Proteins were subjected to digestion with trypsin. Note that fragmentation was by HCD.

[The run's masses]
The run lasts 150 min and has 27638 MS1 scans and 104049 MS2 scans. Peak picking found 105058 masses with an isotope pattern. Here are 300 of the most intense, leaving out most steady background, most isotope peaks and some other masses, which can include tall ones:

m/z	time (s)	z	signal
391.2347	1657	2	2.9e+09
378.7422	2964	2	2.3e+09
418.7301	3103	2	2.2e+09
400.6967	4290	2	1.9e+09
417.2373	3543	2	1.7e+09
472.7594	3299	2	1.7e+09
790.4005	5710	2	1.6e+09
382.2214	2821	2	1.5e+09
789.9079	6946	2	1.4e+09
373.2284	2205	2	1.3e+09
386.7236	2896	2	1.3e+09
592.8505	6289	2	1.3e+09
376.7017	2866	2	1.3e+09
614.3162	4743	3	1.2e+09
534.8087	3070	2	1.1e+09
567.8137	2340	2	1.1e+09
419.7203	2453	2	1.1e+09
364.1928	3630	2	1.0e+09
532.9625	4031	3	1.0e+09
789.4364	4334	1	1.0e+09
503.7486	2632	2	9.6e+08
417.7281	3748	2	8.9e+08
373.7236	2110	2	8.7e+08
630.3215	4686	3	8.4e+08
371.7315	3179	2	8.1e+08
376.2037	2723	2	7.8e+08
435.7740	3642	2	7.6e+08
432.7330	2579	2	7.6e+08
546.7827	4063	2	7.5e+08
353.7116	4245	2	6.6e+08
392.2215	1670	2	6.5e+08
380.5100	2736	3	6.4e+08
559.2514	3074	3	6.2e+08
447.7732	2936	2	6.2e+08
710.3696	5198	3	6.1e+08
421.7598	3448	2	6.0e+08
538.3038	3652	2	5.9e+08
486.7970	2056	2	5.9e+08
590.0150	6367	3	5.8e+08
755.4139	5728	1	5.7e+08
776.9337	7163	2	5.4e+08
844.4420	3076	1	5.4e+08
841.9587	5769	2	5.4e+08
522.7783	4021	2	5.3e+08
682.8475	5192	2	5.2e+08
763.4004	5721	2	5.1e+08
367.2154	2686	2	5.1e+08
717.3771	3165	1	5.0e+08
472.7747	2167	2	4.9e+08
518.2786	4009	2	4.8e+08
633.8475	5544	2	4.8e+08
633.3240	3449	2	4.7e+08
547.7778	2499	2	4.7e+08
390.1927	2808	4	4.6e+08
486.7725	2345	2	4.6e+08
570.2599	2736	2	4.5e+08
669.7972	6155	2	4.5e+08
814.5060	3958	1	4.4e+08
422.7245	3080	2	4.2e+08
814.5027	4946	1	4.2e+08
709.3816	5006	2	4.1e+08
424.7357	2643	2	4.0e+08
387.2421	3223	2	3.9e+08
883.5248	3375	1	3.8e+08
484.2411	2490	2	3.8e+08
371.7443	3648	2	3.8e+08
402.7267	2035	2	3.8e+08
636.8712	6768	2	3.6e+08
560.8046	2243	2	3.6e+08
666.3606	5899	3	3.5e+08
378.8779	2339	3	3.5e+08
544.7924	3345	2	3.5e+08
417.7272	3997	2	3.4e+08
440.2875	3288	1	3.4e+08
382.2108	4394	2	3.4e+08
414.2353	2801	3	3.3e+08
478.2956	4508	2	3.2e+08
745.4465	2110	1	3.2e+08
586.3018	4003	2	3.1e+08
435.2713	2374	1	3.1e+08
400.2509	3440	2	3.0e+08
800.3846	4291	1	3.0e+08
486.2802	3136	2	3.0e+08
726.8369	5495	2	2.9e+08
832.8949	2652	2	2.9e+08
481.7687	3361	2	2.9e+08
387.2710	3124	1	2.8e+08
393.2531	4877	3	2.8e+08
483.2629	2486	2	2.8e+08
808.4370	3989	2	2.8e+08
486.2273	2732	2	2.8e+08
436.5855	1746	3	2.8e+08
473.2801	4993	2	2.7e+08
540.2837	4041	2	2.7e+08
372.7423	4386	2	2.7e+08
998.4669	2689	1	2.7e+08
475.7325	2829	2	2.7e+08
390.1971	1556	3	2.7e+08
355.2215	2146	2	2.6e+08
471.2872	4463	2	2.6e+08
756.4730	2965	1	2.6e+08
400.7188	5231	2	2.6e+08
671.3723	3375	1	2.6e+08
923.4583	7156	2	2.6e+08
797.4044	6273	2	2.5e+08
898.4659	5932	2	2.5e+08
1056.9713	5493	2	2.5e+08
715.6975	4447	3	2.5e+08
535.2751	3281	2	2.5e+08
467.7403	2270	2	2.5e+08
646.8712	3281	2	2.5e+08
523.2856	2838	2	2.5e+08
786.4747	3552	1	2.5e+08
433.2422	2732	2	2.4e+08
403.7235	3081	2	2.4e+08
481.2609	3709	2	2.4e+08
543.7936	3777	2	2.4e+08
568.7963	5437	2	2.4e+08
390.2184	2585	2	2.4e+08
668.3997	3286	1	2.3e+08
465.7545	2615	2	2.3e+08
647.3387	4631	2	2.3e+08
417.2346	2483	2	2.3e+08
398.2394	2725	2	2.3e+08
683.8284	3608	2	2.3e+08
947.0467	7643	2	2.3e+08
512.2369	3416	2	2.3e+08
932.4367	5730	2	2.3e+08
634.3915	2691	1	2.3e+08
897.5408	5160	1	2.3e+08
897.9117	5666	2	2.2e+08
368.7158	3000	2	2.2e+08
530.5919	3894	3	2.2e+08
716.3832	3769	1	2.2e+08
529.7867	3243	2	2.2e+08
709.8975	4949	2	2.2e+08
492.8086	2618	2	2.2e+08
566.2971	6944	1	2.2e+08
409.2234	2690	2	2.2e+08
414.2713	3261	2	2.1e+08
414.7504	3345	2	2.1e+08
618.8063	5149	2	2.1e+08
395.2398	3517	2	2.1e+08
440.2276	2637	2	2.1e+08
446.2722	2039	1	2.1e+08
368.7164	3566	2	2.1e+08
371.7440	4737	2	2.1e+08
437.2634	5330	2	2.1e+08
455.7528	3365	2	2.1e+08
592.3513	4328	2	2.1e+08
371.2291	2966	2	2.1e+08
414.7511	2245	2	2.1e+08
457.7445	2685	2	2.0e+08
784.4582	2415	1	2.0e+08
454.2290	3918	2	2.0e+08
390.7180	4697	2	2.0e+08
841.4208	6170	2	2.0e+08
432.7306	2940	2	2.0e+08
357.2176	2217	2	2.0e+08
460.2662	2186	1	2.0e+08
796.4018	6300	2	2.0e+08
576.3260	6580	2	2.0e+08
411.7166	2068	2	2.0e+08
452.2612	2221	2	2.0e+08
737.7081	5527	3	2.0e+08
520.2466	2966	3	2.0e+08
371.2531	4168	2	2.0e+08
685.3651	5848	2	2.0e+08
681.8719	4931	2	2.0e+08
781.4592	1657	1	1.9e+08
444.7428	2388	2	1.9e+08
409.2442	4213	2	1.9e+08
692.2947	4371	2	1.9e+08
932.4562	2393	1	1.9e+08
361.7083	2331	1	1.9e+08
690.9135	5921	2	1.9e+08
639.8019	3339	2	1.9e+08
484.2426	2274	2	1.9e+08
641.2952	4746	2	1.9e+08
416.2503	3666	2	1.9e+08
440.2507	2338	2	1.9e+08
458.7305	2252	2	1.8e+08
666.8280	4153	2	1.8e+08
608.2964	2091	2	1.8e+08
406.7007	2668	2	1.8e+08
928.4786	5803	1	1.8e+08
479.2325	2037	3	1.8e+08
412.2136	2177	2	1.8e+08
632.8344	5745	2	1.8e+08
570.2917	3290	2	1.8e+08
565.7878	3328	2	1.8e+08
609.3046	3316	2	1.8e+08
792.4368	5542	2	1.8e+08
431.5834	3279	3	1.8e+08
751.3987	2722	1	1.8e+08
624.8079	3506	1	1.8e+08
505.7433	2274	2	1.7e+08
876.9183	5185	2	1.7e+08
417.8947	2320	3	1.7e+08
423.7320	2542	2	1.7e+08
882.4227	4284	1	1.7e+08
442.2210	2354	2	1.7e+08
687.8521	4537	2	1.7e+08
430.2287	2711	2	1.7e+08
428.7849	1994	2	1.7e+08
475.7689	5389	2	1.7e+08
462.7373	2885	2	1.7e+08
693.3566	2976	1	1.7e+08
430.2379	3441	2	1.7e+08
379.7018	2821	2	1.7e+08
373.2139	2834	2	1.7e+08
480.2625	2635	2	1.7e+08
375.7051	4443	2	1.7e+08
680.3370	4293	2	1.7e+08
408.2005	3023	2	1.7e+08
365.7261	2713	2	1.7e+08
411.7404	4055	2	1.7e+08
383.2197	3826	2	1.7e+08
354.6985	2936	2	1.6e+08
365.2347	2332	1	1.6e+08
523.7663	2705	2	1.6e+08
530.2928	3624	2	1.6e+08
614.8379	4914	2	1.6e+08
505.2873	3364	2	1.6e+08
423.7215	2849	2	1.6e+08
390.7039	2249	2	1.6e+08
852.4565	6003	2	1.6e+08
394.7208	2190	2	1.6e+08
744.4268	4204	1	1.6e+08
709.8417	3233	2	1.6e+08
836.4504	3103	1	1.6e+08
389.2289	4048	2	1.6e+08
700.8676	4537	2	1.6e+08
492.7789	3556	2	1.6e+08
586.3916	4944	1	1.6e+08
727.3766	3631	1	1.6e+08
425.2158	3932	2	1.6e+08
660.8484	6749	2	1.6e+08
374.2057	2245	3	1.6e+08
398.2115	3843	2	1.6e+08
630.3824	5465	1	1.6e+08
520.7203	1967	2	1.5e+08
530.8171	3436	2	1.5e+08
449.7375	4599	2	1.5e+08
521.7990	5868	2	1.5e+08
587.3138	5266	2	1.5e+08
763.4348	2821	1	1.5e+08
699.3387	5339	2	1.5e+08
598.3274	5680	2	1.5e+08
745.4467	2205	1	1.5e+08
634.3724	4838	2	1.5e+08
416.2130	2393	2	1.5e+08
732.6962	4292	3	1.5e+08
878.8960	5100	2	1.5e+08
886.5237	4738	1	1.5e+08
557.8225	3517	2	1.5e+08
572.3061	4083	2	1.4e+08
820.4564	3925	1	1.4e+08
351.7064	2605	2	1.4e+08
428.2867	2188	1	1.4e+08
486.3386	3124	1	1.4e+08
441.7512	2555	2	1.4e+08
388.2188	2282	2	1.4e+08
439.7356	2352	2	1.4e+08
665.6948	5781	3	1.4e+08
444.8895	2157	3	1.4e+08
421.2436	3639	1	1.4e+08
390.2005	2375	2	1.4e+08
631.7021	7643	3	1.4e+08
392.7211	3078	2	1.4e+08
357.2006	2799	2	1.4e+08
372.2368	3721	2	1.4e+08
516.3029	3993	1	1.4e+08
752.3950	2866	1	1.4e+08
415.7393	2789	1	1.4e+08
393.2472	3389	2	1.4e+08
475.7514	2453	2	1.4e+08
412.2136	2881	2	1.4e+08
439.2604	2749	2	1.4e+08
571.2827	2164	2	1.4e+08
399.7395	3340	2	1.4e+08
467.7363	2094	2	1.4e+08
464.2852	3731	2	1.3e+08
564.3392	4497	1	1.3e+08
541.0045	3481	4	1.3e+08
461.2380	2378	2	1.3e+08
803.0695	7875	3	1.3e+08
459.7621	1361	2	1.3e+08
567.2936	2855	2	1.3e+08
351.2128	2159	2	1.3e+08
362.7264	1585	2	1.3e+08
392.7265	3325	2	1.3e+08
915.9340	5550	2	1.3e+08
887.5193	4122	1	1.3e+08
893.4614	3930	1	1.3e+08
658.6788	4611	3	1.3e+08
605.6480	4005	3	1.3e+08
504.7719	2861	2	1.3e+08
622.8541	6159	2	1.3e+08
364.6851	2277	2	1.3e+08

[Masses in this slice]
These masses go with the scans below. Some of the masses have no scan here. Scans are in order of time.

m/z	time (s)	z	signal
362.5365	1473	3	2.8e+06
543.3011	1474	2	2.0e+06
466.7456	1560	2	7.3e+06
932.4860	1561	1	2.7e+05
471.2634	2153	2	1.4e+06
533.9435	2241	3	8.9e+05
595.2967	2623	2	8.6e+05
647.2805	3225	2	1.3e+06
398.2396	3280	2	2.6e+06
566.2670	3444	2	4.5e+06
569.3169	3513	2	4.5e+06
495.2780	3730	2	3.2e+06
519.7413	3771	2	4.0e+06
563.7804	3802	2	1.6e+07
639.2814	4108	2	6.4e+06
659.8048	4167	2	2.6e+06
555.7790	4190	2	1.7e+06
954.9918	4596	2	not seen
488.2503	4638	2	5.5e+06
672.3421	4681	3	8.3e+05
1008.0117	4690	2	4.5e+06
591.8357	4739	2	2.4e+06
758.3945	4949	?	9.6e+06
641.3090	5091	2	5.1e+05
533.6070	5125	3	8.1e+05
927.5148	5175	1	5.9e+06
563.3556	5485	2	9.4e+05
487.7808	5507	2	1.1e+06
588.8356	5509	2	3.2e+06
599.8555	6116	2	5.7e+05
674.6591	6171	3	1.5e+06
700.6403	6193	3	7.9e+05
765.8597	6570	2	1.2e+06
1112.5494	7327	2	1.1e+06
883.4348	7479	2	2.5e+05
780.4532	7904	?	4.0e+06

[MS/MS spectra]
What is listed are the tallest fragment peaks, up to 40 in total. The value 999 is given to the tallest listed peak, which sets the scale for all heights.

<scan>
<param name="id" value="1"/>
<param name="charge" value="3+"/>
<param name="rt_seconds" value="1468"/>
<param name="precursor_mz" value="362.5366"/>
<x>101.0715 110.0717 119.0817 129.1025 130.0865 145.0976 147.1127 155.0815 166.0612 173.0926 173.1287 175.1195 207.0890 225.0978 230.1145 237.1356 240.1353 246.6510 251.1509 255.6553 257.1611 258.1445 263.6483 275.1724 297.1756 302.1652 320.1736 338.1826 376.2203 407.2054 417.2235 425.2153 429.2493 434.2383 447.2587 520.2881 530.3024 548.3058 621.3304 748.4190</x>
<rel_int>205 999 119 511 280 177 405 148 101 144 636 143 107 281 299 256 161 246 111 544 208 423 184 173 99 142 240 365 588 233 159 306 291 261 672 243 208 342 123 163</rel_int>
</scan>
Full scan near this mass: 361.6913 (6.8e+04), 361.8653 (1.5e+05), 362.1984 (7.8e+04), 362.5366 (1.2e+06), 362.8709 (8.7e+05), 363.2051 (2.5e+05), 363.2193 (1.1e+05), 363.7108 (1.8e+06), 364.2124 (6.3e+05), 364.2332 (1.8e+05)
Interpretation: TVHSLTATQK (weak) or TVHSITATQK (weak)
Leucine and isoleucine cannot be told apart here.
Peak labels (first sequence): 101.0715 immonium Q; 110.0717 immonium H; 129.1025 y1-H2O; 130.0865 y1-NH3; 145.0976 internal-TA-CO; 147.1127 y1; 155.0815 internal-TA-H2O; 173.0926 internal-TA; 173.1287 a2; 207.0890 internal-HS-H2O; 225.0978 internal-HS; 230.1145 internal-TQ; 237.1356 internal-VH; 257.1611 y2-H2O; 258.1445 y2-NH3; 275.1724 y2; 320.1736 b6^2; 338.1826 b3; 376.2203 y3; 407.2054 b4-H2O; 425.2153 b4; 429.2493 y4-H2O; 434.2383 y8-H2O^2; 447.2587 y4; 520.2881 b5-H2O; 548.3058 y5; 621.3304 b6-H2O; 748.4190 y7

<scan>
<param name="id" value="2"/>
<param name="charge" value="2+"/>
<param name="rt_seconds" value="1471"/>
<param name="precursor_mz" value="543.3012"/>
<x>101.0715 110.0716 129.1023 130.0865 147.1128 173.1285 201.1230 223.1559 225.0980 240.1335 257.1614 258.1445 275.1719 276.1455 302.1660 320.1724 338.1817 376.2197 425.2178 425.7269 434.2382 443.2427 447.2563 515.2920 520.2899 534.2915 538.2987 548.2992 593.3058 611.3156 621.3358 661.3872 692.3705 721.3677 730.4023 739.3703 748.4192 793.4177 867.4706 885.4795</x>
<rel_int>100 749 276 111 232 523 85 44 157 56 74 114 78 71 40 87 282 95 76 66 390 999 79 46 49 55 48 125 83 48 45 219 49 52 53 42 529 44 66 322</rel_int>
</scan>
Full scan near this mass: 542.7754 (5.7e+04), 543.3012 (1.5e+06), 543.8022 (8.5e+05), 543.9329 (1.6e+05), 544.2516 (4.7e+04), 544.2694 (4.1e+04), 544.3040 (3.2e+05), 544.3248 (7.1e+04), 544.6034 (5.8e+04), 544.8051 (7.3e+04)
Interpretation: TVHSLTATQK (weak) or TVHSITATQK (weak)
Leucine and isoleucine cannot be told apart here.
Peak labels (first sequence): 101.0715 immonium Q; 110.0716 immonium H; 129.1023 y1-H2O; 130.0865 y1-NH3; 147.1128 y1; 173.1285 a2; 201.1230 b2; 225.0980 internal-HS; 257.1614 y2-H2O; 258.1445 y2-NH3; 275.1719 y2; 338.1817 b3; 376.2197 y3; 425.2178 b4; 434.2382 y8-H2O^2; 443.2427 y8^2; 447.2563 y4; 520.2899 b5-H2O; 534.2915 prec-H2O^2; 538.2987 b5; 548.2992 y5; 621.3358 b6-H2O; 661.3872 y6; 692.3705 b7-H2O; 730.4023 y7-H2O; 748.4192 y7; 793.4177 b8-H2O; 867.4706 y8-H2O; 885.4795 y8

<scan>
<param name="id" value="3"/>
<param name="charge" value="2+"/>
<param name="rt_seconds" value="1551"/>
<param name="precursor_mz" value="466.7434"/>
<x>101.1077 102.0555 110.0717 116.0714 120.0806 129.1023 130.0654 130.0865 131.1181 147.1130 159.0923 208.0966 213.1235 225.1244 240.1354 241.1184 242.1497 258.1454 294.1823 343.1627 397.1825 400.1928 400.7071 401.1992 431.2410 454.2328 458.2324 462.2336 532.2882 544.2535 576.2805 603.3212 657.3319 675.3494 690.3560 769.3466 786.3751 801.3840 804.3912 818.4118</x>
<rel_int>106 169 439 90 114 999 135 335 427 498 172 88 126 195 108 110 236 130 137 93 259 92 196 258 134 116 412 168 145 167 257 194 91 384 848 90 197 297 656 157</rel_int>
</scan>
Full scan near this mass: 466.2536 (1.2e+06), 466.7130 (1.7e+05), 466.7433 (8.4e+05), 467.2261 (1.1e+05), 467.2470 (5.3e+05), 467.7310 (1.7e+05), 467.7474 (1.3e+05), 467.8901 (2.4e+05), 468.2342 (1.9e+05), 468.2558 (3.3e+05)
Interpretation: KEVNWEK (very strong)
Peak labels: 101.1077 a1; 102.0555 immonium E; 129.1023 y1-H2O; 130.0865 y1-NH3; 147.1130 y1; 159.0923 immonium W; 240.1354 b2-H2O; 241.1184 b2-NH3; 258.1454 b2; 343.1627 internal-EVN; 454.2328 b4-NH3; 458.2324 prec-NH3^2; 462.2336 y3; 576.2805 y4; 657.3319 b5; 675.3494 y5; 769.3466 b6-NH3; 786.3751 b6; 804.3912 y6

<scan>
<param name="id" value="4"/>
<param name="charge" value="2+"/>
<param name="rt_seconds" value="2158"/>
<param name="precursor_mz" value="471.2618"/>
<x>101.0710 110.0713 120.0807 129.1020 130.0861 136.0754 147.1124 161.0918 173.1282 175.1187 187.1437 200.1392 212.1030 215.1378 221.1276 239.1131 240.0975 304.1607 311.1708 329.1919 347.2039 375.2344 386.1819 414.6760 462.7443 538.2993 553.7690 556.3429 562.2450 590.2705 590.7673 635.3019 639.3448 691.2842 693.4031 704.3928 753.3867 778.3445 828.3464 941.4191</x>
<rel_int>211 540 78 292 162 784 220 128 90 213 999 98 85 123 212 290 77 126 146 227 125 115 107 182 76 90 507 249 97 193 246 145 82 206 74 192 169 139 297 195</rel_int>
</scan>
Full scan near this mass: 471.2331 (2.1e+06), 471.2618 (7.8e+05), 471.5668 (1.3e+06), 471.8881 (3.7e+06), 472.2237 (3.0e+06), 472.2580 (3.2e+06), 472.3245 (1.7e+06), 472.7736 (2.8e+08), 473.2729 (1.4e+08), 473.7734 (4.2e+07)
Interpretation: TFHPNVVK (weak)
Peak labels: 110.0713 immonium H; 120.0807 immonium F; 129.1020 y1-H2O; 130.0861 y1-NH3; 147.1124 y1; 221.1276 a2; 311.1708 internal-PNV; 347.2039 y6^2; 386.1819 b3; 462.7443 prec-NH3^2; 556.3429 y5; 693.4031 y6

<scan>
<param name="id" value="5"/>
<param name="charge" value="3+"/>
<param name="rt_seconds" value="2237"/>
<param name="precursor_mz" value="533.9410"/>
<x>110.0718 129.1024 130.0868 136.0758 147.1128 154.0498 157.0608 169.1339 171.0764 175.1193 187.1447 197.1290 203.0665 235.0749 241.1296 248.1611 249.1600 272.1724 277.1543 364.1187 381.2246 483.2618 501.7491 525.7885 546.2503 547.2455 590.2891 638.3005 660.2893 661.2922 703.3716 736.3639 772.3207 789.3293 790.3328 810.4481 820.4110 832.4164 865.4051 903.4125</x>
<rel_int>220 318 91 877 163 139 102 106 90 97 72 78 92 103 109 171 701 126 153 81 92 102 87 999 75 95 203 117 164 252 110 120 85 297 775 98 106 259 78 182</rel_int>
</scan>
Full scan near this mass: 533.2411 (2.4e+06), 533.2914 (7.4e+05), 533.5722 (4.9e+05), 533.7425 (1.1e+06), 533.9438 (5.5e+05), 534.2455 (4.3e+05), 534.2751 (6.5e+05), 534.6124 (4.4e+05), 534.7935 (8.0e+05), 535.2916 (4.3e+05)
Interpretation: KPVFGNHSEDIQTK (strong)
Peak labels: 110.0718 immonium H; 129.1024 y1-H2O; 130.0868 y1-NH3; 147.1128 y1; 248.1611 y2; 638.3005 y11^2; 736.3639 y13^2; 820.4110 y7

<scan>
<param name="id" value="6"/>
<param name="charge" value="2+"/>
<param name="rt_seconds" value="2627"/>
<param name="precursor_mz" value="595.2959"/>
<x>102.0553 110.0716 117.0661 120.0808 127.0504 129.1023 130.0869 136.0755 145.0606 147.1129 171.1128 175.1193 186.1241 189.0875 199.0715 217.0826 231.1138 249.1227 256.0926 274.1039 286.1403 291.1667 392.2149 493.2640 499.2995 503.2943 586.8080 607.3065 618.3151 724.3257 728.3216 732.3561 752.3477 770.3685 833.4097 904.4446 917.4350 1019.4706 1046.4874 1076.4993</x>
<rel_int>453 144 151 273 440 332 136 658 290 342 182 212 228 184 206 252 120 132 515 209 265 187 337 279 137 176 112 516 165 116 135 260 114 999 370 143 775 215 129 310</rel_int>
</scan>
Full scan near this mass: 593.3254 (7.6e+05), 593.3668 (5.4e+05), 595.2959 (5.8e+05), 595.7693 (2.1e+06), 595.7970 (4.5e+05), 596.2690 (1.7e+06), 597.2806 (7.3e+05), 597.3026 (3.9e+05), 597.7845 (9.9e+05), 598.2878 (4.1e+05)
Interpretation: LGDATNDSLQR (very strong)
Peak labels: 171.1128 b2; 175.1193 y1; 286.1403 b3; 503.2943 y4; 618.3151 y5; 732.3561 y6; 833.4097 y7; 904.4446 y8; 1019.4706 y9; 1076.4993 y10

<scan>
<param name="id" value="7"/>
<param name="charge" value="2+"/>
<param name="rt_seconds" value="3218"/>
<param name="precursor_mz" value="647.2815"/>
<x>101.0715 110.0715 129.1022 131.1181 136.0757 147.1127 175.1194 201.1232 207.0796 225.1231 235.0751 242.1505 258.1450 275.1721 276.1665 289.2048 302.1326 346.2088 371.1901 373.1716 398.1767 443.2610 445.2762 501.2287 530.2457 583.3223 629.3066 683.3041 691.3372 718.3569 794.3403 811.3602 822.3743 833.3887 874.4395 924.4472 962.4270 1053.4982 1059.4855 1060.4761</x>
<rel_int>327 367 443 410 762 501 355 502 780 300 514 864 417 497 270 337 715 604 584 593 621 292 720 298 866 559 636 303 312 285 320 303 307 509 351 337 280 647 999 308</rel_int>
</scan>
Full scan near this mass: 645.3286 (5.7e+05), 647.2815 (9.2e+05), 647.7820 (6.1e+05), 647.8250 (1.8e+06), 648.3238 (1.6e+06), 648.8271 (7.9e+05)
Interpretation: M(ox)SPEDAEEELK (very strong)
Peak labels: 129.1022 y1-H2O; 147.1127 y1; 207.0796 a2; 235.0751 b2; 530.2457 y9^2; 718.3569 y6; 833.3887 y7; 962.4270 y8; 1059.4855 y9

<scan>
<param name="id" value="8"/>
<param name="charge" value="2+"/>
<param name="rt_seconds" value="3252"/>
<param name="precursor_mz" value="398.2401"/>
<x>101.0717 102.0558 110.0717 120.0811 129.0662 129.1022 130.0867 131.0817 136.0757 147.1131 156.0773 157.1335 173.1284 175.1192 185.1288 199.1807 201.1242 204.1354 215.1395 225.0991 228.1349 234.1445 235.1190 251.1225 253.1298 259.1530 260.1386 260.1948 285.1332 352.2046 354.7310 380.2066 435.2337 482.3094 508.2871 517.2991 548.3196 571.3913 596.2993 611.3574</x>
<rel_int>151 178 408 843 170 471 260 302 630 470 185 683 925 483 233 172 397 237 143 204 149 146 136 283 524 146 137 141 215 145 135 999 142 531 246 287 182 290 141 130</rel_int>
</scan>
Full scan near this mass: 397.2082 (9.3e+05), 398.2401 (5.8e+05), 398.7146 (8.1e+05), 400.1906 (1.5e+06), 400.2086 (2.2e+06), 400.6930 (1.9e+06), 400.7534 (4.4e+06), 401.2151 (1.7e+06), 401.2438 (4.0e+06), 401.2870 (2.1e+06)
Interpretation: AIEPPLR (very weak)
Peak labels: 102.0558 immonium E; 157.1335 a2; 175.1192 y1; 185.1288 b2; 482.3094 y4; 611.3574 y5

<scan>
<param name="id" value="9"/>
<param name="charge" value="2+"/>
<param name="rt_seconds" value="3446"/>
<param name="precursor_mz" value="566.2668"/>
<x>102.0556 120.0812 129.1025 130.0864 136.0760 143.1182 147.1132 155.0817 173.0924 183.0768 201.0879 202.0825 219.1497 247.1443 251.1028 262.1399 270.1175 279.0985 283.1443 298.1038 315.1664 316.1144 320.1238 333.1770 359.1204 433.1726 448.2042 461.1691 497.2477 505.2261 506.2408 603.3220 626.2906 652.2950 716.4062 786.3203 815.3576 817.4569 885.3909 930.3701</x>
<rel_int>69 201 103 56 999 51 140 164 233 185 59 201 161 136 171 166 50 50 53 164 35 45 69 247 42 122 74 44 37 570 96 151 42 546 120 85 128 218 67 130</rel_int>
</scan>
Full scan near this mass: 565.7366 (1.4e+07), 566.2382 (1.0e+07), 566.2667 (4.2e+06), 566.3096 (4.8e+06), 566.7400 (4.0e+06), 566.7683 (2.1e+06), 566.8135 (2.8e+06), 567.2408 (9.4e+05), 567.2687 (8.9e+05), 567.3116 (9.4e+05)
Interpretation: VFVC(cam)EVQGGH (strong)
Peak labels: 102.0556 immonium E; 120.0812 immonium F; 219.1497 a2; 247.1443 b2; 270.1175 y3; 497.2477 y5; 506.2408 b4; 626.2906 y6; 786.3203 y7; 885.3909 y8

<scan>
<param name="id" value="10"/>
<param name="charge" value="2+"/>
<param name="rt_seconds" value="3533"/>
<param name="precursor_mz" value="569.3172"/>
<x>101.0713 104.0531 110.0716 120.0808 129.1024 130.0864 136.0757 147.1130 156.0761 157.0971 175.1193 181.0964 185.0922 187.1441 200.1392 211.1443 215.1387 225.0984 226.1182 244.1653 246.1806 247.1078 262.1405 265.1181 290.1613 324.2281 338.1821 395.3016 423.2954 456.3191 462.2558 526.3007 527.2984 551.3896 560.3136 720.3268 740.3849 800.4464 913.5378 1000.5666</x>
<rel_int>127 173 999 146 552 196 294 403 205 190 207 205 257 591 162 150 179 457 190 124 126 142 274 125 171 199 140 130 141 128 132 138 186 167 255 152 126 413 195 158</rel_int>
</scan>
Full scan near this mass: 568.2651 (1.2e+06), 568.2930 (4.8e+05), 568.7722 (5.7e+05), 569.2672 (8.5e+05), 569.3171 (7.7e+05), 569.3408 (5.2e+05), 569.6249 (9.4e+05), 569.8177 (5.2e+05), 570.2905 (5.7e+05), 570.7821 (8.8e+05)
Interpretation: HSLPQISIDK (very strong)
Peak labels: 101.0713 immonium Q; 110.0716 immonium H; 129.1024 y1-H2O; 130.0864 y1-NH3; 147.1130 y1; 225.0984 b2; 262.1405 y2; 338.1821 b3; 462.2558 y4; 560.3136 prec-H2O^2; 800.4464 y7; 913.5378 y8; 1000.5666 y9

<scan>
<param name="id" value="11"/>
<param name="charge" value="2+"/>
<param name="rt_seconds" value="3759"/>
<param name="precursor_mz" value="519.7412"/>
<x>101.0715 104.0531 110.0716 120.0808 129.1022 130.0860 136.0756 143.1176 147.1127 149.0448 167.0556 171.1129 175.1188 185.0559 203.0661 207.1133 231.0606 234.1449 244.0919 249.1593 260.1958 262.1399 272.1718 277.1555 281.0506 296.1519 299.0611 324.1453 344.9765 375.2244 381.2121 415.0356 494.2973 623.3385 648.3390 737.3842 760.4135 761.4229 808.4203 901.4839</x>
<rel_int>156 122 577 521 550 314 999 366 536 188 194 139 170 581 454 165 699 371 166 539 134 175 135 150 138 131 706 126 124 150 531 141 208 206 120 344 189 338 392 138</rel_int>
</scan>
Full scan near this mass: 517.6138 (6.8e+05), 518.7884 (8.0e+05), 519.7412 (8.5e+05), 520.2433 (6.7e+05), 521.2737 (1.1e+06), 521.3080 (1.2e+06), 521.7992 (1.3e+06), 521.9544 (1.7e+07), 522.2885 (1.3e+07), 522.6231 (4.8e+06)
Interpretation: DDANEIFSK (very strong)
Peak labels: 120.0808 immonium F; 129.1022 y1-H2O; 130.0860 y1-NH3; 147.1127 y1; 203.0661 a2; 231.0606 b2; 234.1449 y2; 381.2121 y3; 494.2973 y4; 623.3385 y5; 737.3842 y6; 808.4203 y7

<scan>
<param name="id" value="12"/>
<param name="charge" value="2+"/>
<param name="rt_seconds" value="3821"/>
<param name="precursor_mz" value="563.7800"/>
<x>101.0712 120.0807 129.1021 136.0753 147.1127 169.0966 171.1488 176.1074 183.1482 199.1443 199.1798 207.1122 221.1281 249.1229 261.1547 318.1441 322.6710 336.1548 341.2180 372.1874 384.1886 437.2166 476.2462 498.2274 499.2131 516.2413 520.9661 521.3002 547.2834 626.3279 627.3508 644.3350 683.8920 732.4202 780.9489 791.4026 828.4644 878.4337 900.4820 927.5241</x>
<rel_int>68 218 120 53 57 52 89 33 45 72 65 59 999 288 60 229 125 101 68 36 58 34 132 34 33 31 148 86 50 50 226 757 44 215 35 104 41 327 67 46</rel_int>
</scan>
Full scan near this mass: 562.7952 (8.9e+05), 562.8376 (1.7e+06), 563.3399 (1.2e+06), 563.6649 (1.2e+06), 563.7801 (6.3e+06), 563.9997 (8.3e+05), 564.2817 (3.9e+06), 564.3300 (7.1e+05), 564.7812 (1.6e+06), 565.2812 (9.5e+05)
Interpretation: TFSFPASQNK (very strong)
Peak labels: 101.0712 immonium Q; 120.0807 immonium F; 129.1021 y1-H2O; 147.1127 y1; 169.0966 internal-PA; 221.1281 a2; 249.1229 b2; 261.1547 y2; 318.1441 b3-H2O; 322.6710 y6^2; 336.1548 b3; 372.1874 y3-NH3; 384.1886 internal-PASQ; 476.2462 y4; 498.2274 internal-PASQN; 547.2834 y5; 626.3279 y6-H2O; 644.3350 y6; 791.4026 y7; 878.4337 y8

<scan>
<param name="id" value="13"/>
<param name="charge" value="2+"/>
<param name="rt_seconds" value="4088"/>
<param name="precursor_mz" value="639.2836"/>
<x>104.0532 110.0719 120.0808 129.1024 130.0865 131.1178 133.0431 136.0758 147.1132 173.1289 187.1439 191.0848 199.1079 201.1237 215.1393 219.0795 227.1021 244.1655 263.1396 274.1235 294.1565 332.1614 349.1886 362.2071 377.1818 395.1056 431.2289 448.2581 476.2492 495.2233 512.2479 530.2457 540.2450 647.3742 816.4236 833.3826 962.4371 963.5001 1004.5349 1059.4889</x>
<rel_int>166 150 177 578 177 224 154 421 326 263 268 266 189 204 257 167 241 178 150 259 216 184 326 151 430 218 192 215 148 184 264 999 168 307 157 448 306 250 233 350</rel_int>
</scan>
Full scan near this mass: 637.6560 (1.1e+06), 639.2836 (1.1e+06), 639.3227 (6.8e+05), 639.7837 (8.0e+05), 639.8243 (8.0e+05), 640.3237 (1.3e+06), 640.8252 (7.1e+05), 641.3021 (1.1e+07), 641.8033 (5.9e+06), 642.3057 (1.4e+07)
Compared with scan 7, the neutral mass is about 16.00 Da lighter. The peaks in common include scan 7's y1, y7, y8, y9 and y9^2. Moved by the same mass: scan 7's b2 to 219.0795.
Interpretation: MSPEDAEEELK (moderate)
Peak labels: 104.0532 immonium M; 129.1024 y1-H2O; 130.0865 y1-NH3; 147.1132 y1; 191.0848 a2; 219.0795 b2; 530.2457 y9^2; 833.3826 y7; 962.4371 y8; 1059.4889 y9

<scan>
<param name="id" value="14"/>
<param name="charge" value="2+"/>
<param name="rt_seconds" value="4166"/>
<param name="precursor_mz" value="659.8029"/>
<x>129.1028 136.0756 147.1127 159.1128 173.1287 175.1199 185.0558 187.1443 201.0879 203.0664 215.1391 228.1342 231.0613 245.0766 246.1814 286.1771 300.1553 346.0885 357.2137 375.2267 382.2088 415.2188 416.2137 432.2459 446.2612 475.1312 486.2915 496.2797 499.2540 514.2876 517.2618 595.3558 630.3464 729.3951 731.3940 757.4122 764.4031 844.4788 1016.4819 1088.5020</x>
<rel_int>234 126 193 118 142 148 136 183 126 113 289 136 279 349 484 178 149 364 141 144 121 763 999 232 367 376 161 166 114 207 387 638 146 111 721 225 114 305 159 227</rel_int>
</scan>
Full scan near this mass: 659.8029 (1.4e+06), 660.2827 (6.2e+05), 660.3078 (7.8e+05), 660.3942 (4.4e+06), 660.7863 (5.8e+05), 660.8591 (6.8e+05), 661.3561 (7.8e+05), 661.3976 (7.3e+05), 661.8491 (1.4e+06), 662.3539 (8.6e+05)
Interpretation: DDDEITITPGDK (very strong)
Peak labels: 129.1028 y1-H2O; 147.1127 y1; 203.0664 a2; 231.0613 b2; 346.0885 b3; 416.2137 y4; 475.1312 b4; 499.2540 y5-H2O; 517.2618 y5; 630.3464 y6; 731.3940 y7; 844.4788 y8

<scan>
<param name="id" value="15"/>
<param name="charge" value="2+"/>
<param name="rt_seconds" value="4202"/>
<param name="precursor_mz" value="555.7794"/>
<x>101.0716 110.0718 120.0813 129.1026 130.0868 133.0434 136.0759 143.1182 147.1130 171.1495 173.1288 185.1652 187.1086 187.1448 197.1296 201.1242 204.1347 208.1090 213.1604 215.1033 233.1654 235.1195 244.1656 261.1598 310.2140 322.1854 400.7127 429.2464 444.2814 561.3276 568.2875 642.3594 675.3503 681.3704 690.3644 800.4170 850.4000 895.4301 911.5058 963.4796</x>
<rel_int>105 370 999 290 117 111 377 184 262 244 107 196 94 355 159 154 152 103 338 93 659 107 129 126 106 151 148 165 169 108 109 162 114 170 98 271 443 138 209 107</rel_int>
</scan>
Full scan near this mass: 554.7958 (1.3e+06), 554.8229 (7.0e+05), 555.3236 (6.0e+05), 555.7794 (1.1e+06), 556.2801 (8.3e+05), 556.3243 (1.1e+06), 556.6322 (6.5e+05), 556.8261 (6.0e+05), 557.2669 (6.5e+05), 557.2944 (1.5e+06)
Interpretation: FLC(cam)ELATEK (very strong)
Peak labels: 120.0813 immonium F; 129.1026 y1-H2O; 130.0868 y1-NH3; 133.0434 immonium C(cam); 147.1130 y1; 233.1654 a2; 261.1598 b2; 561.3276 y5; 690.3644 y6; 850.4000 y7; 963.4796 y8

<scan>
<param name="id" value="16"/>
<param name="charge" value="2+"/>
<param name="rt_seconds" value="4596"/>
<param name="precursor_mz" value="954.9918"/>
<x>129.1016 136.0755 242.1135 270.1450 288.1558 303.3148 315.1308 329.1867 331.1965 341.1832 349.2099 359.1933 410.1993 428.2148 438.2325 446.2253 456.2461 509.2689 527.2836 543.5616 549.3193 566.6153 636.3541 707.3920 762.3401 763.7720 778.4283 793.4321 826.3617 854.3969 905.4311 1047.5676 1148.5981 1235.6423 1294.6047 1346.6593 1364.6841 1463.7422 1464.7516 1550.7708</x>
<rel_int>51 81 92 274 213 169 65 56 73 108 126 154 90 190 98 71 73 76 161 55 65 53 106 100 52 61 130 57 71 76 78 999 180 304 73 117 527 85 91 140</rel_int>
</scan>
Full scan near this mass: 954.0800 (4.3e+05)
Interpretation: SSIASVESTPTAAASSITTK (very strong)
Peak labels: 129.1016 y1-H2O; 270.1450 b3-H2O; 288.1558 b3; 331.1965 y3-H2O; 341.1832 b4-H2O; 349.2099 y3; 359.1933 b4; 428.2148 b5-H2O; 446.2253 b5; 527.2836 b6-H2O; 549.3193 y5; 636.3541 y6; 707.3920 y7; 778.4283 y8; 1047.5676 y11; 1148.5981 y12; 1235.6423 y13; 1346.6593 y14-H2O; 1364.6841 y14; 1463.7422 y15; 1464.7516 y15 isotope; 1550.7708 y16

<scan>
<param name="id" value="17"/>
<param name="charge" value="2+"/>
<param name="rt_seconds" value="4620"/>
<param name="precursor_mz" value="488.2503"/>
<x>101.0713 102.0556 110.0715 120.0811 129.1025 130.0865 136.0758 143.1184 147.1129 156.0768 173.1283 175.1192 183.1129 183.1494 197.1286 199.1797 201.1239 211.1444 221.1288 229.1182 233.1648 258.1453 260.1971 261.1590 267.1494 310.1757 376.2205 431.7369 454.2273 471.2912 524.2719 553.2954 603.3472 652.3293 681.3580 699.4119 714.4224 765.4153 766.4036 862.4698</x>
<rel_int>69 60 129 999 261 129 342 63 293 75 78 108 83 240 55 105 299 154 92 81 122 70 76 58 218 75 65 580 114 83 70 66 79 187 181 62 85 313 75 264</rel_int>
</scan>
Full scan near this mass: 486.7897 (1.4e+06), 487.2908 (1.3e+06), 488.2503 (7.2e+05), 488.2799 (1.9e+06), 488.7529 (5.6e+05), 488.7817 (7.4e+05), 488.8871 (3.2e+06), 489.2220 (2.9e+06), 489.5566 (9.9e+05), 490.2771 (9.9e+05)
Interpretation: FFSFATQK (weak)
Peak labels: 101.0713 immonium Q; 120.0811 immonium F; 129.1025 y1-H2O; 130.0865 y1-NH3; 147.1129 y1; 258.1453 y2-NH3; 267.1494 a2; 376.2205 y3; 681.3580 y6

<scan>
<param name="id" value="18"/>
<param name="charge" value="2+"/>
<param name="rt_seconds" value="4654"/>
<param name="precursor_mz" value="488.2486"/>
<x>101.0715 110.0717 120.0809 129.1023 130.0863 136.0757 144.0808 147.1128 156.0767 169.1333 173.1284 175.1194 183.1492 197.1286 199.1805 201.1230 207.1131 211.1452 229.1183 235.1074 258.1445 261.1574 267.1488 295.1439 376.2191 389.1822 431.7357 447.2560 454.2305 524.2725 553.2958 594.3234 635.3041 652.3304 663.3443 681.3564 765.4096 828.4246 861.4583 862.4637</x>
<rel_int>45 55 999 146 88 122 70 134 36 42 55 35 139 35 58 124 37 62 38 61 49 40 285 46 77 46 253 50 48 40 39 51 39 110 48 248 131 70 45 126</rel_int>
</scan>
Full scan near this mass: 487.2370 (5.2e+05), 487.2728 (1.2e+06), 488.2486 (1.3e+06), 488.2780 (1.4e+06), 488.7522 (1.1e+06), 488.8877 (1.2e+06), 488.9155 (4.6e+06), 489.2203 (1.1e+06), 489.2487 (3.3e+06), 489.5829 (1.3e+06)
Interpretation: FFSFATQK (very strong)
Peak labels: 101.0715 immonium Q; 120.0809 immonium F; 129.1023 y1-H2O; 130.0863 y1-NH3; 147.1128 y1; 207.1131 internal-FS-CO; 235.1074 internal-FS; 258.1445 y2-NH3; 267.1488 a2; 295.1439 b2; 376.2191 y3; 447.2560 y4; 594.3234 y5; 663.3443 y6-H2O; 681.3564 y6; 828.4246 y7

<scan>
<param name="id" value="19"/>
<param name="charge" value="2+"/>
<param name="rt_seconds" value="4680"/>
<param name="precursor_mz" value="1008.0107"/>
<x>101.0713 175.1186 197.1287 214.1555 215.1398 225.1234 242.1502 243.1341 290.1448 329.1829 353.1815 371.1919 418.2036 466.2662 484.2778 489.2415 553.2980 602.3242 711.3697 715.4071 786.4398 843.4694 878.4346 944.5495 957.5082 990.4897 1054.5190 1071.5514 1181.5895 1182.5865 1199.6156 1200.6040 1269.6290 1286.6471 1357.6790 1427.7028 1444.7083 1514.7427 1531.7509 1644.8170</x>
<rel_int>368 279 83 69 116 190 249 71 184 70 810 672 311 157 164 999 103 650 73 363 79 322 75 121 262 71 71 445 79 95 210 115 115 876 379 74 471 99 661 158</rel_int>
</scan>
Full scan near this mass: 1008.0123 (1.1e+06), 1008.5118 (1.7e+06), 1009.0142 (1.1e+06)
Interpretation: ELQLSSASQNNGAIIAQDR (very strong)
Peak labels: 101.0713 immonium Q; 175.1186 y1; 214.1555 internal-LQ-CO; 215.1398 a2; 225.1234 b2-H2O; 242.1502 internal-LQ; 243.1341 b2; 290.1448 y2; 329.1829 internal-QLS; 353.1815 b3-H2O; 371.1919 b3; 418.2036 y3; 466.2662 b4-H2O; 484.2778 b4; 489.2415 y4; 553.2980 b5-H2O; 602.3242 y5; 711.3697 b7-H2O; 715.4071 y6; 786.4398 y7; 843.4694 y8; 878.4346 y17-NH3^2; 957.5082 y9; 1054.5190 y10-NH3; 1071.5514 y10; 1181.5895 y11-H2O; 1182.5865 y11-NH3; 1199.6156 y11; 1269.6290 y12-NH3; 1286.6471 y12; 1357.6790 y13; 1444.7083 y14; 1531.7509 y15; 1644.8170 y16

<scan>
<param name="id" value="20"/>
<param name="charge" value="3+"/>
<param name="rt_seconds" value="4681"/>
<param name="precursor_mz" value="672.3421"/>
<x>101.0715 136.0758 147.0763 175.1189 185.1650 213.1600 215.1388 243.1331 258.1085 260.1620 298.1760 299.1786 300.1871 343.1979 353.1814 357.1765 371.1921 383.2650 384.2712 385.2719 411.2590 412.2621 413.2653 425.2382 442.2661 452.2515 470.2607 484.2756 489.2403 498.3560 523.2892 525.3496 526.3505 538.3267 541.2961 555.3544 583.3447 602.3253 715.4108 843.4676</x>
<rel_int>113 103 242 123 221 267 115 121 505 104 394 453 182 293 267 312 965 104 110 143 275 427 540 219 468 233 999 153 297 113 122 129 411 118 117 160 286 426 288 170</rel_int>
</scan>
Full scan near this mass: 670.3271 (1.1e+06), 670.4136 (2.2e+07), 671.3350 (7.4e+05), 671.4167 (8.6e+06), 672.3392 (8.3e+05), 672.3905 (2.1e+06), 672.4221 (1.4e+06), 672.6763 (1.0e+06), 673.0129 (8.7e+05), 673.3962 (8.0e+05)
Same neutral mass as scan 19, in a different charge state and at about the same time. The peaks in common include scan 19's b2, b3, b4, y1, y4, y5, y6 and y8.
Interpretation: ELQLSSASQNNGAIIAQDR (strong)
Peak labels: 101.0715 immonium Q; 175.1189 y1; 215.1388 a2; 243.1331 b2; 343.1979 a3; 353.1814 b3-H2O; 371.1921 b3; 442.2661 internal-LQLS; 484.2756 b4; 489.2403 y4; 602.3253 y5; 715.4108 y6; 843.4676 y8

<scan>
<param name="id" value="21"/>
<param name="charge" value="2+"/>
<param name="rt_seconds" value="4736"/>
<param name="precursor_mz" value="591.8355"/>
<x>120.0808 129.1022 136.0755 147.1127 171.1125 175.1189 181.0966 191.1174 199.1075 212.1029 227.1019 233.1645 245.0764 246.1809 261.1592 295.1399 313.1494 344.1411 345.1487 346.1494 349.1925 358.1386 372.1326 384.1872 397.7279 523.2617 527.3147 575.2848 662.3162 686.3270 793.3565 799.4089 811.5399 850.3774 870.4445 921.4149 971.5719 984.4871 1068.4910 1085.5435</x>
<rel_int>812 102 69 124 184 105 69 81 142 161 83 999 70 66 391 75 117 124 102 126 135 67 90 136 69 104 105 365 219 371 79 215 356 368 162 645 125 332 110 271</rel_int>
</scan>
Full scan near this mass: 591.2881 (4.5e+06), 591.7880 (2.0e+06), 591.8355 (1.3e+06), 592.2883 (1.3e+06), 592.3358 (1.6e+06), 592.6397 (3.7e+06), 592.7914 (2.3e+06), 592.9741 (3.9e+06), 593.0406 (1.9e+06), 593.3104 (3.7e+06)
Interpretation: PNC(cam)PIILVTR (weak)
Peak labels: 175.1189 y1; 212.1029 b2; 344.1411 a3; 372.1326 b3; 811.5399 y7; 971.5719 y8

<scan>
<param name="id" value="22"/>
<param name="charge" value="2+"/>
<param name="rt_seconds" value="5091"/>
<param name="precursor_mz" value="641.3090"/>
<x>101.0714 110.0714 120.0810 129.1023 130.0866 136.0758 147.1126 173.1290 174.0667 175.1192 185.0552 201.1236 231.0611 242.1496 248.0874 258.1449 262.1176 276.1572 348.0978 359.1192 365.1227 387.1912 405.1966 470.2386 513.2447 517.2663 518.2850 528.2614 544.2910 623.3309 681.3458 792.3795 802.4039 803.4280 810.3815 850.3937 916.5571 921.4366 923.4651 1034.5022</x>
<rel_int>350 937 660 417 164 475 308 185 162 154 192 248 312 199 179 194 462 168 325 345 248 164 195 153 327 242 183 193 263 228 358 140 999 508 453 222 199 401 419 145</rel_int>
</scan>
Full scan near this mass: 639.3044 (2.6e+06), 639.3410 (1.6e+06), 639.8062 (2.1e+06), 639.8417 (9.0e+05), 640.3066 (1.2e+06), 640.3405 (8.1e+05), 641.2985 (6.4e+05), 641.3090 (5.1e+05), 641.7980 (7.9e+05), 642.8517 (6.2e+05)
Interpretation: FNVALDC(cam)ISDK (moderate)
Peak labels: 120.0810 immonium F; 129.1023 y1-H2O; 130.0866 y1-NH3; 147.1126 y1; 262.1176 b2; 850.3937 y7; 921.4366 y8

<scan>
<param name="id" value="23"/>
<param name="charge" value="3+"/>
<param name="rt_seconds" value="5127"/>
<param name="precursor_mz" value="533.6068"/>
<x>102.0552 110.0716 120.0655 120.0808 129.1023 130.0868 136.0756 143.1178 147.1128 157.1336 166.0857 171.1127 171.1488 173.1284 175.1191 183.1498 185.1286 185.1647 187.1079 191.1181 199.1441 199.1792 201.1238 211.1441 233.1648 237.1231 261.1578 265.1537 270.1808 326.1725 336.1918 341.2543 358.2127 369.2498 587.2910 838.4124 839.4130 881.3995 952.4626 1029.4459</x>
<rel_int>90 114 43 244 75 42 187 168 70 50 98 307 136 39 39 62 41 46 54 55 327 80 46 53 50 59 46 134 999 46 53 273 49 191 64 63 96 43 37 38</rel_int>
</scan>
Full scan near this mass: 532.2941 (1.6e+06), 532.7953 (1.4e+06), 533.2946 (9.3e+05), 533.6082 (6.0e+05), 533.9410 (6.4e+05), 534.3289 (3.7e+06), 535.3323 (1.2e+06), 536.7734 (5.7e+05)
Interpretation: PLFIVEDDESLGHK (moderate)
Peak labels: 102.0552 immonium E; 110.0716 immonium H; 120.0808 immonium F; 129.1023 y1-H2O; 130.0868 y1-NH3; 147.1128 y1; 183.1498 a2; 211.1441 b2; 358.2127 b3; 1029.4459 y9

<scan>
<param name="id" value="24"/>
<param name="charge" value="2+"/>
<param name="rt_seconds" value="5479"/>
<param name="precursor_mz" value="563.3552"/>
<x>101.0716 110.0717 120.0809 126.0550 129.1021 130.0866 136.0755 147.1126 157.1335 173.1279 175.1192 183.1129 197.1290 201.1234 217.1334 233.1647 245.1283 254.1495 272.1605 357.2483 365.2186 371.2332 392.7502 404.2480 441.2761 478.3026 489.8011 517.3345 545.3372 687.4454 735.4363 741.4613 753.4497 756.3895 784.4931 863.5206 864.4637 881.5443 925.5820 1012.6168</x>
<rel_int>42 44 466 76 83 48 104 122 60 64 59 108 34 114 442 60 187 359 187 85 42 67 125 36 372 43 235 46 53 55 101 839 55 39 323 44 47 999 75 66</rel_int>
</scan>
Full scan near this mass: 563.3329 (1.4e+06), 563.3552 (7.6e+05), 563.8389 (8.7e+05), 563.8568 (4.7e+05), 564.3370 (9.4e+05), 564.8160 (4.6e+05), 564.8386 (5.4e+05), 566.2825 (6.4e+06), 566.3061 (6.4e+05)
Interpretation: ISAIPVTLGVR (very strong)
Peak labels: 173.1279 a2; 175.1192 y1; 183.1129 b2-H2O; 201.1234 b2; 254.1495 b3-H2O; 272.1605 b3; 371.2332 y7^2; 545.3372 y5; 741.4613 y7; 925.5820 y9; 1012.6168 y10

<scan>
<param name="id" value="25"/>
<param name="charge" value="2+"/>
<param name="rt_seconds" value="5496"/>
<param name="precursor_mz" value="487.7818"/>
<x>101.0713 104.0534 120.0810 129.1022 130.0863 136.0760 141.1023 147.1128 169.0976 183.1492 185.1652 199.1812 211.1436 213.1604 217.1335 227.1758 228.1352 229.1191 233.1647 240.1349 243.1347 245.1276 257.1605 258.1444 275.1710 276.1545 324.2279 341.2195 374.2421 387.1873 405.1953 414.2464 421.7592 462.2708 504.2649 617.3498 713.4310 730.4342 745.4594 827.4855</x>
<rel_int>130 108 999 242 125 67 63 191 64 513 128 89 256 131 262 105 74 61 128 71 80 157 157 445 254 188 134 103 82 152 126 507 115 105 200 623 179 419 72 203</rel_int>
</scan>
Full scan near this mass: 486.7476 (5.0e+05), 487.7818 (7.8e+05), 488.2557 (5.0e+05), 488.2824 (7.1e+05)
Interpretation: FPILVEEK (very strong)
Peak labels: 120.0810 immonium F; 129.1022 y1-H2O; 130.0863 y1-NH3; 147.1128 y1; 183.1492 internal-PI-CO; 185.1652 internal-LV-CO; 199.1812 internal-IL-CO; 211.1436 internal-PI; 213.1604 internal-LV; 217.1335 a2; 227.1758 internal-IL; 229.1191 internal-VE; 245.1276 b2; 258.1444 y2-H2O; 276.1545 y2; 324.2279 internal-PIL; 387.1873 y3-H2O; 405.1953 y3; 414.2464 y7^2; 504.2649 y4; 617.3498 y5; 730.4342 y6; 827.4855 y7

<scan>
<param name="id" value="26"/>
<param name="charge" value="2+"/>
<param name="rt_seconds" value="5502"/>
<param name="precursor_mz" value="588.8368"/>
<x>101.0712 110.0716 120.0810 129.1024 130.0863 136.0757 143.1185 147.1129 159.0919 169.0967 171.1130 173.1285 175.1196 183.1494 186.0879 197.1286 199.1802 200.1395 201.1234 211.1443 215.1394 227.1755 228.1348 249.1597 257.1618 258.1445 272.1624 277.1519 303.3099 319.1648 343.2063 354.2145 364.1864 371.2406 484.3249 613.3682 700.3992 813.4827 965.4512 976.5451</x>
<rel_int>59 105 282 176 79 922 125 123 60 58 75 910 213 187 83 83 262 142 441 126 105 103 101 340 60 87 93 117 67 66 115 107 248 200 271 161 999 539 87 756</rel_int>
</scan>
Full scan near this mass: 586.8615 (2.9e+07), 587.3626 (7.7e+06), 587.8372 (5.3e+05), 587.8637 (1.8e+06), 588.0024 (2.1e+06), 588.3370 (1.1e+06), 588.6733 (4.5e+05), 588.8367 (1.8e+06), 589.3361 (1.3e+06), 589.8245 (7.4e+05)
Interpretation: SIYLSELPVR (very strong)
Peak labels: 136.0757 immonium Y; 173.1285 a2; 175.1196 y1; 183.1494 internal-LP-CO; 197.1286 internal-PV; 201.1234 b2; 211.1443 internal-LP; 257.1618 y2-NH3; 354.2145 y3-NH3; 364.1864 b3; 371.2406 y3; 484.3249 y4; 613.3682 y5; 700.3992 y6; 813.4827 y7; 976.5451 y8

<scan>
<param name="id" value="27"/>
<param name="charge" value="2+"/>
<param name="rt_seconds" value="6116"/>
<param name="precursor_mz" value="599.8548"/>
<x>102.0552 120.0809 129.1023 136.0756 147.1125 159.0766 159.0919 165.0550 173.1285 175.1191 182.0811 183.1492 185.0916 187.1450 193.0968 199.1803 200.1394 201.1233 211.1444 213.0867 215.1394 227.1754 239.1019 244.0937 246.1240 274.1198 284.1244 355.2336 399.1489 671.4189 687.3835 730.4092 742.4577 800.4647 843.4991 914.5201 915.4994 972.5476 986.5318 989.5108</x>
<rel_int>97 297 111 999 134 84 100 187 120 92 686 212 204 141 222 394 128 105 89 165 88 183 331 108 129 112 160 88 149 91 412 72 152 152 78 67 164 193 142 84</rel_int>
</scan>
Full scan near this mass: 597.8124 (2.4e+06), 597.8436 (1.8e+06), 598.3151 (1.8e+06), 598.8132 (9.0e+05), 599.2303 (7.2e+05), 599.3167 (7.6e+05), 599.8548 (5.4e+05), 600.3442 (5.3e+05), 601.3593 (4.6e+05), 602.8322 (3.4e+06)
Interpretation: LIEIDLNQLK (strong)
Peak labels: 102.0552 immonium E; 129.1023 y1-H2O; 147.1125 y1; 199.1803 a2; 227.1754 b2; 730.4092 y6; 843.4991 y7; 972.5476 y8

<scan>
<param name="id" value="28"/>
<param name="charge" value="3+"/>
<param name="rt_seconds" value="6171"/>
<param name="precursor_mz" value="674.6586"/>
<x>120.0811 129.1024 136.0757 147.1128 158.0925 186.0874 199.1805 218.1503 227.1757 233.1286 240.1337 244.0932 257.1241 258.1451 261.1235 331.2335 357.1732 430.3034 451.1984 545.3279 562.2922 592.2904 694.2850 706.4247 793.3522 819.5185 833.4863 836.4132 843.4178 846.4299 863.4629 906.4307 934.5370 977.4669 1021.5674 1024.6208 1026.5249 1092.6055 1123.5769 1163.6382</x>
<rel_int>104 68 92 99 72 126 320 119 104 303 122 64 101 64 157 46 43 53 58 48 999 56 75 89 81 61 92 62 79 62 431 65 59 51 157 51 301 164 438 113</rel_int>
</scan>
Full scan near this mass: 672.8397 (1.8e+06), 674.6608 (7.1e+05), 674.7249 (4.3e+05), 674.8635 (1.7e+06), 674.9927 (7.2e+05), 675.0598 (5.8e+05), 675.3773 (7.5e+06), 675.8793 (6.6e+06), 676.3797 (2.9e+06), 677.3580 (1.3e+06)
Interpretation: DPTFFLSHYAPAGDIQDK (weak)
Peak labels: 120.0811 immonium F; 129.1024 y1-H2O; 136.0757 immonium Y; 147.1128 y1; 843.4178 y8

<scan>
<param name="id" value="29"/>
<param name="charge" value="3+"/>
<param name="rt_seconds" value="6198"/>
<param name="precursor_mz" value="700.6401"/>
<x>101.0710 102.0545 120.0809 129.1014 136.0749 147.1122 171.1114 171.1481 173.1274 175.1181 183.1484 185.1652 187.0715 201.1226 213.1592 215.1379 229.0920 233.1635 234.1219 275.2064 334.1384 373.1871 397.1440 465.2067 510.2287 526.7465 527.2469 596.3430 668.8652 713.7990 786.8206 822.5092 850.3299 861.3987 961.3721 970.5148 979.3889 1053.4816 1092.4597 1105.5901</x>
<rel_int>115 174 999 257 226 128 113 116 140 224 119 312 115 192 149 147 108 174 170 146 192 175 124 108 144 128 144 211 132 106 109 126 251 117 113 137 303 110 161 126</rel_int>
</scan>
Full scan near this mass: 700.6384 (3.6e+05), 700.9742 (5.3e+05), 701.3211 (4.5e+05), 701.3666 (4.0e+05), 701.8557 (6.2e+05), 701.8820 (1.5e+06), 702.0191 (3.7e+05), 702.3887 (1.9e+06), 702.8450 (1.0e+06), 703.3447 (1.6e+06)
Interpretation: EGNNLFGEFLEDDDDDKK (strong)
Peak labels: 102.0545 a1; 120.0809 immonium F; 129.1014 y1-H2O; 147.1122 y1; 187.0715 b2; 275.2064 y2; 334.1384 internal-FGE; 397.1440 b4-H2O; 510.2287 b5-H2O; 850.3299 y7; 961.3721 y8-H2O; 979.3889 y8; 1092.4597 y9

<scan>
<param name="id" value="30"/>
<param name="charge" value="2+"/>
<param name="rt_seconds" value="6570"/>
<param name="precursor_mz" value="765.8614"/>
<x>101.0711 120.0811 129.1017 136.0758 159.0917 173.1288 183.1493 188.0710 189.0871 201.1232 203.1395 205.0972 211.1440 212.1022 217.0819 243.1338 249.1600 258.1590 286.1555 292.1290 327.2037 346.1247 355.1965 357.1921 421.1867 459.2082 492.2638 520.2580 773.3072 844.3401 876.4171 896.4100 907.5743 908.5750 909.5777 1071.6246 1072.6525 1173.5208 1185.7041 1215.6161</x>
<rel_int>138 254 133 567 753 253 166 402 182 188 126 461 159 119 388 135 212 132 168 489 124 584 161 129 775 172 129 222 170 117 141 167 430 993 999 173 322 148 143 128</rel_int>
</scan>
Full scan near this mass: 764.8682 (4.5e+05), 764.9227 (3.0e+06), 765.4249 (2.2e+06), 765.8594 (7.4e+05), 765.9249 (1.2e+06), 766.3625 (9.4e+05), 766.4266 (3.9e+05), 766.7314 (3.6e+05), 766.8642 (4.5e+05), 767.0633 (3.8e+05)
Interpretation: LYQTEPSGIYSSW (moderate)
Peak labels: 101.0711 immonium Q; 136.0758 immonium Y; 159.0917 immonium W; 205.0972 y1; 249.1600 a2; 292.1290 y2; 355.1965 internal-PSGI; 876.4171 b8; 896.4100 y8

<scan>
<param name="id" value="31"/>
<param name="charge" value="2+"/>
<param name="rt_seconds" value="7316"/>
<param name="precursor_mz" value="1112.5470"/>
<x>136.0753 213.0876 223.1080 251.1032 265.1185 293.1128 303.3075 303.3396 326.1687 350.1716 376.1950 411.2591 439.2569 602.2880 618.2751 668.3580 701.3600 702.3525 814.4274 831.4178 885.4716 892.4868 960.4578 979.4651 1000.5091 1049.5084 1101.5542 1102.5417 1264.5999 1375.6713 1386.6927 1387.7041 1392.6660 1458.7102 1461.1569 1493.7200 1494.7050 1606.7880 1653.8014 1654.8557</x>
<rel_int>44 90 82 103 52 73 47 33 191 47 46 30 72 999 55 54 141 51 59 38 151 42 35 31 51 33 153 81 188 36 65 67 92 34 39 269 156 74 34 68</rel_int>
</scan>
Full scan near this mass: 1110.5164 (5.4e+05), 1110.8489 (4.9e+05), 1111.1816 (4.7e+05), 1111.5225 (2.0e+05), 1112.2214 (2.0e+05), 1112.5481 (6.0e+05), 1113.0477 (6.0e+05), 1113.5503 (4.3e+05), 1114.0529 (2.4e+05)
Interpretation: YEPDLLTQYTDALVPENSR (very strong)
Peak labels: 136.0753 immonium Y; 213.0876 internal-PD; 265.1185 a2; 293.1128 b2; 326.1687 internal-PDL; 376.1950 y3; 439.2569 internal-PDLL; 602.2880 y5; 618.2751 b5; 668.3580 internal-PDLLTQ; 701.3600 y6; 814.4274 y7; 885.4716 y8; 960.4578 b8; 1000.5091 y9; 1101.5542 y10; 1264.5999 y11; 1375.6713 y12-NH3; 1392.6660 y12; 1493.7200 y13; 1606.7880 y14

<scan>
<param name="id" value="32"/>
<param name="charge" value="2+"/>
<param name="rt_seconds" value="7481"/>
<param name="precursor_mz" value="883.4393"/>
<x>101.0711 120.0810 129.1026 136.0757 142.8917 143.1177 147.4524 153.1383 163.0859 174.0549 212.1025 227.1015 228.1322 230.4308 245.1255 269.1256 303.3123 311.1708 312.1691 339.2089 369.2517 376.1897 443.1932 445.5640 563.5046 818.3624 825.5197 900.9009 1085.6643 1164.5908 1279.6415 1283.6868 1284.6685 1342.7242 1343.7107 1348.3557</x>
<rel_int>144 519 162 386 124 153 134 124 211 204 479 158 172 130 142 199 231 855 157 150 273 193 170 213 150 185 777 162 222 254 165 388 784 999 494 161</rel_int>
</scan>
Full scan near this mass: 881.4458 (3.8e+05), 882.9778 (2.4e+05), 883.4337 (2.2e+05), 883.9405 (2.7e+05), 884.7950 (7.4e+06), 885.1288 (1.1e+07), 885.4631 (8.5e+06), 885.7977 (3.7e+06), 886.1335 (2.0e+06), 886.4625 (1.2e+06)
Interpretation: none found

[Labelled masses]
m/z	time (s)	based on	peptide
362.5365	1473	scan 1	TVHSLTATQK (I or L uncertain)
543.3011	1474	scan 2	TVHSLTATQK (I or L uncertain)
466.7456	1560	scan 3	KEVNWEK
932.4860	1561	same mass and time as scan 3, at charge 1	KEVNWEK
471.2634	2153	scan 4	TFHPNVVK (uncertain)
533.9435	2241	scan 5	KPVFGNHSEDIQTK
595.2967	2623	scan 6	LGDATNDSLQR
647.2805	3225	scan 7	M(ox)SPEDAEEELK
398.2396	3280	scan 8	AIEPPLR (only a guess)
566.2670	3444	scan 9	VFVC(cam)EVQGGH
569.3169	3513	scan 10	HSLPQISIDK
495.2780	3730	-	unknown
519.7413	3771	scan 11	DDANEIFSK
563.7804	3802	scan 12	TFSFPASQNK
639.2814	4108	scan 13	MSPEDAEEELK (uncertain)
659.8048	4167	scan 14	DDDEITITPGDK
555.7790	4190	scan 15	FLC(cam)ELATEK
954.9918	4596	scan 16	SSIASVESTPTAAASSITTK
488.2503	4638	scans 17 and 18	FFSFATQK
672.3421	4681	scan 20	ELQLSSASQNNGAIIAQDR
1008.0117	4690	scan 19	ELQLSSASQNNGAIIAQDR
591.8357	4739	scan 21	PNC(cam)PIILVTR (only a guess)
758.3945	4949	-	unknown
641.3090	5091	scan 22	FNVALDC(cam)ISDK (uncertain)
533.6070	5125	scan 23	PLFIVEDDESLGHK (uncertain)
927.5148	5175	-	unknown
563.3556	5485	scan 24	ISAIPVTLGVR
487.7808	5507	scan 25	FPILVEEK
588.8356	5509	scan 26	SIYLSELPVR
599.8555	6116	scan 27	LIEIDLNQLK
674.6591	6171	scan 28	DPTFFLSHYAPAGDIQDK (uncertain)
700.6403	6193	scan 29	EGNNLFGEFLEDDDDDKK
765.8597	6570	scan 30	LYQTEPSGIYSSW (uncertain)
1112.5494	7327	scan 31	YEPDLLTQYTDALVPENSR
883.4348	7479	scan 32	unknown
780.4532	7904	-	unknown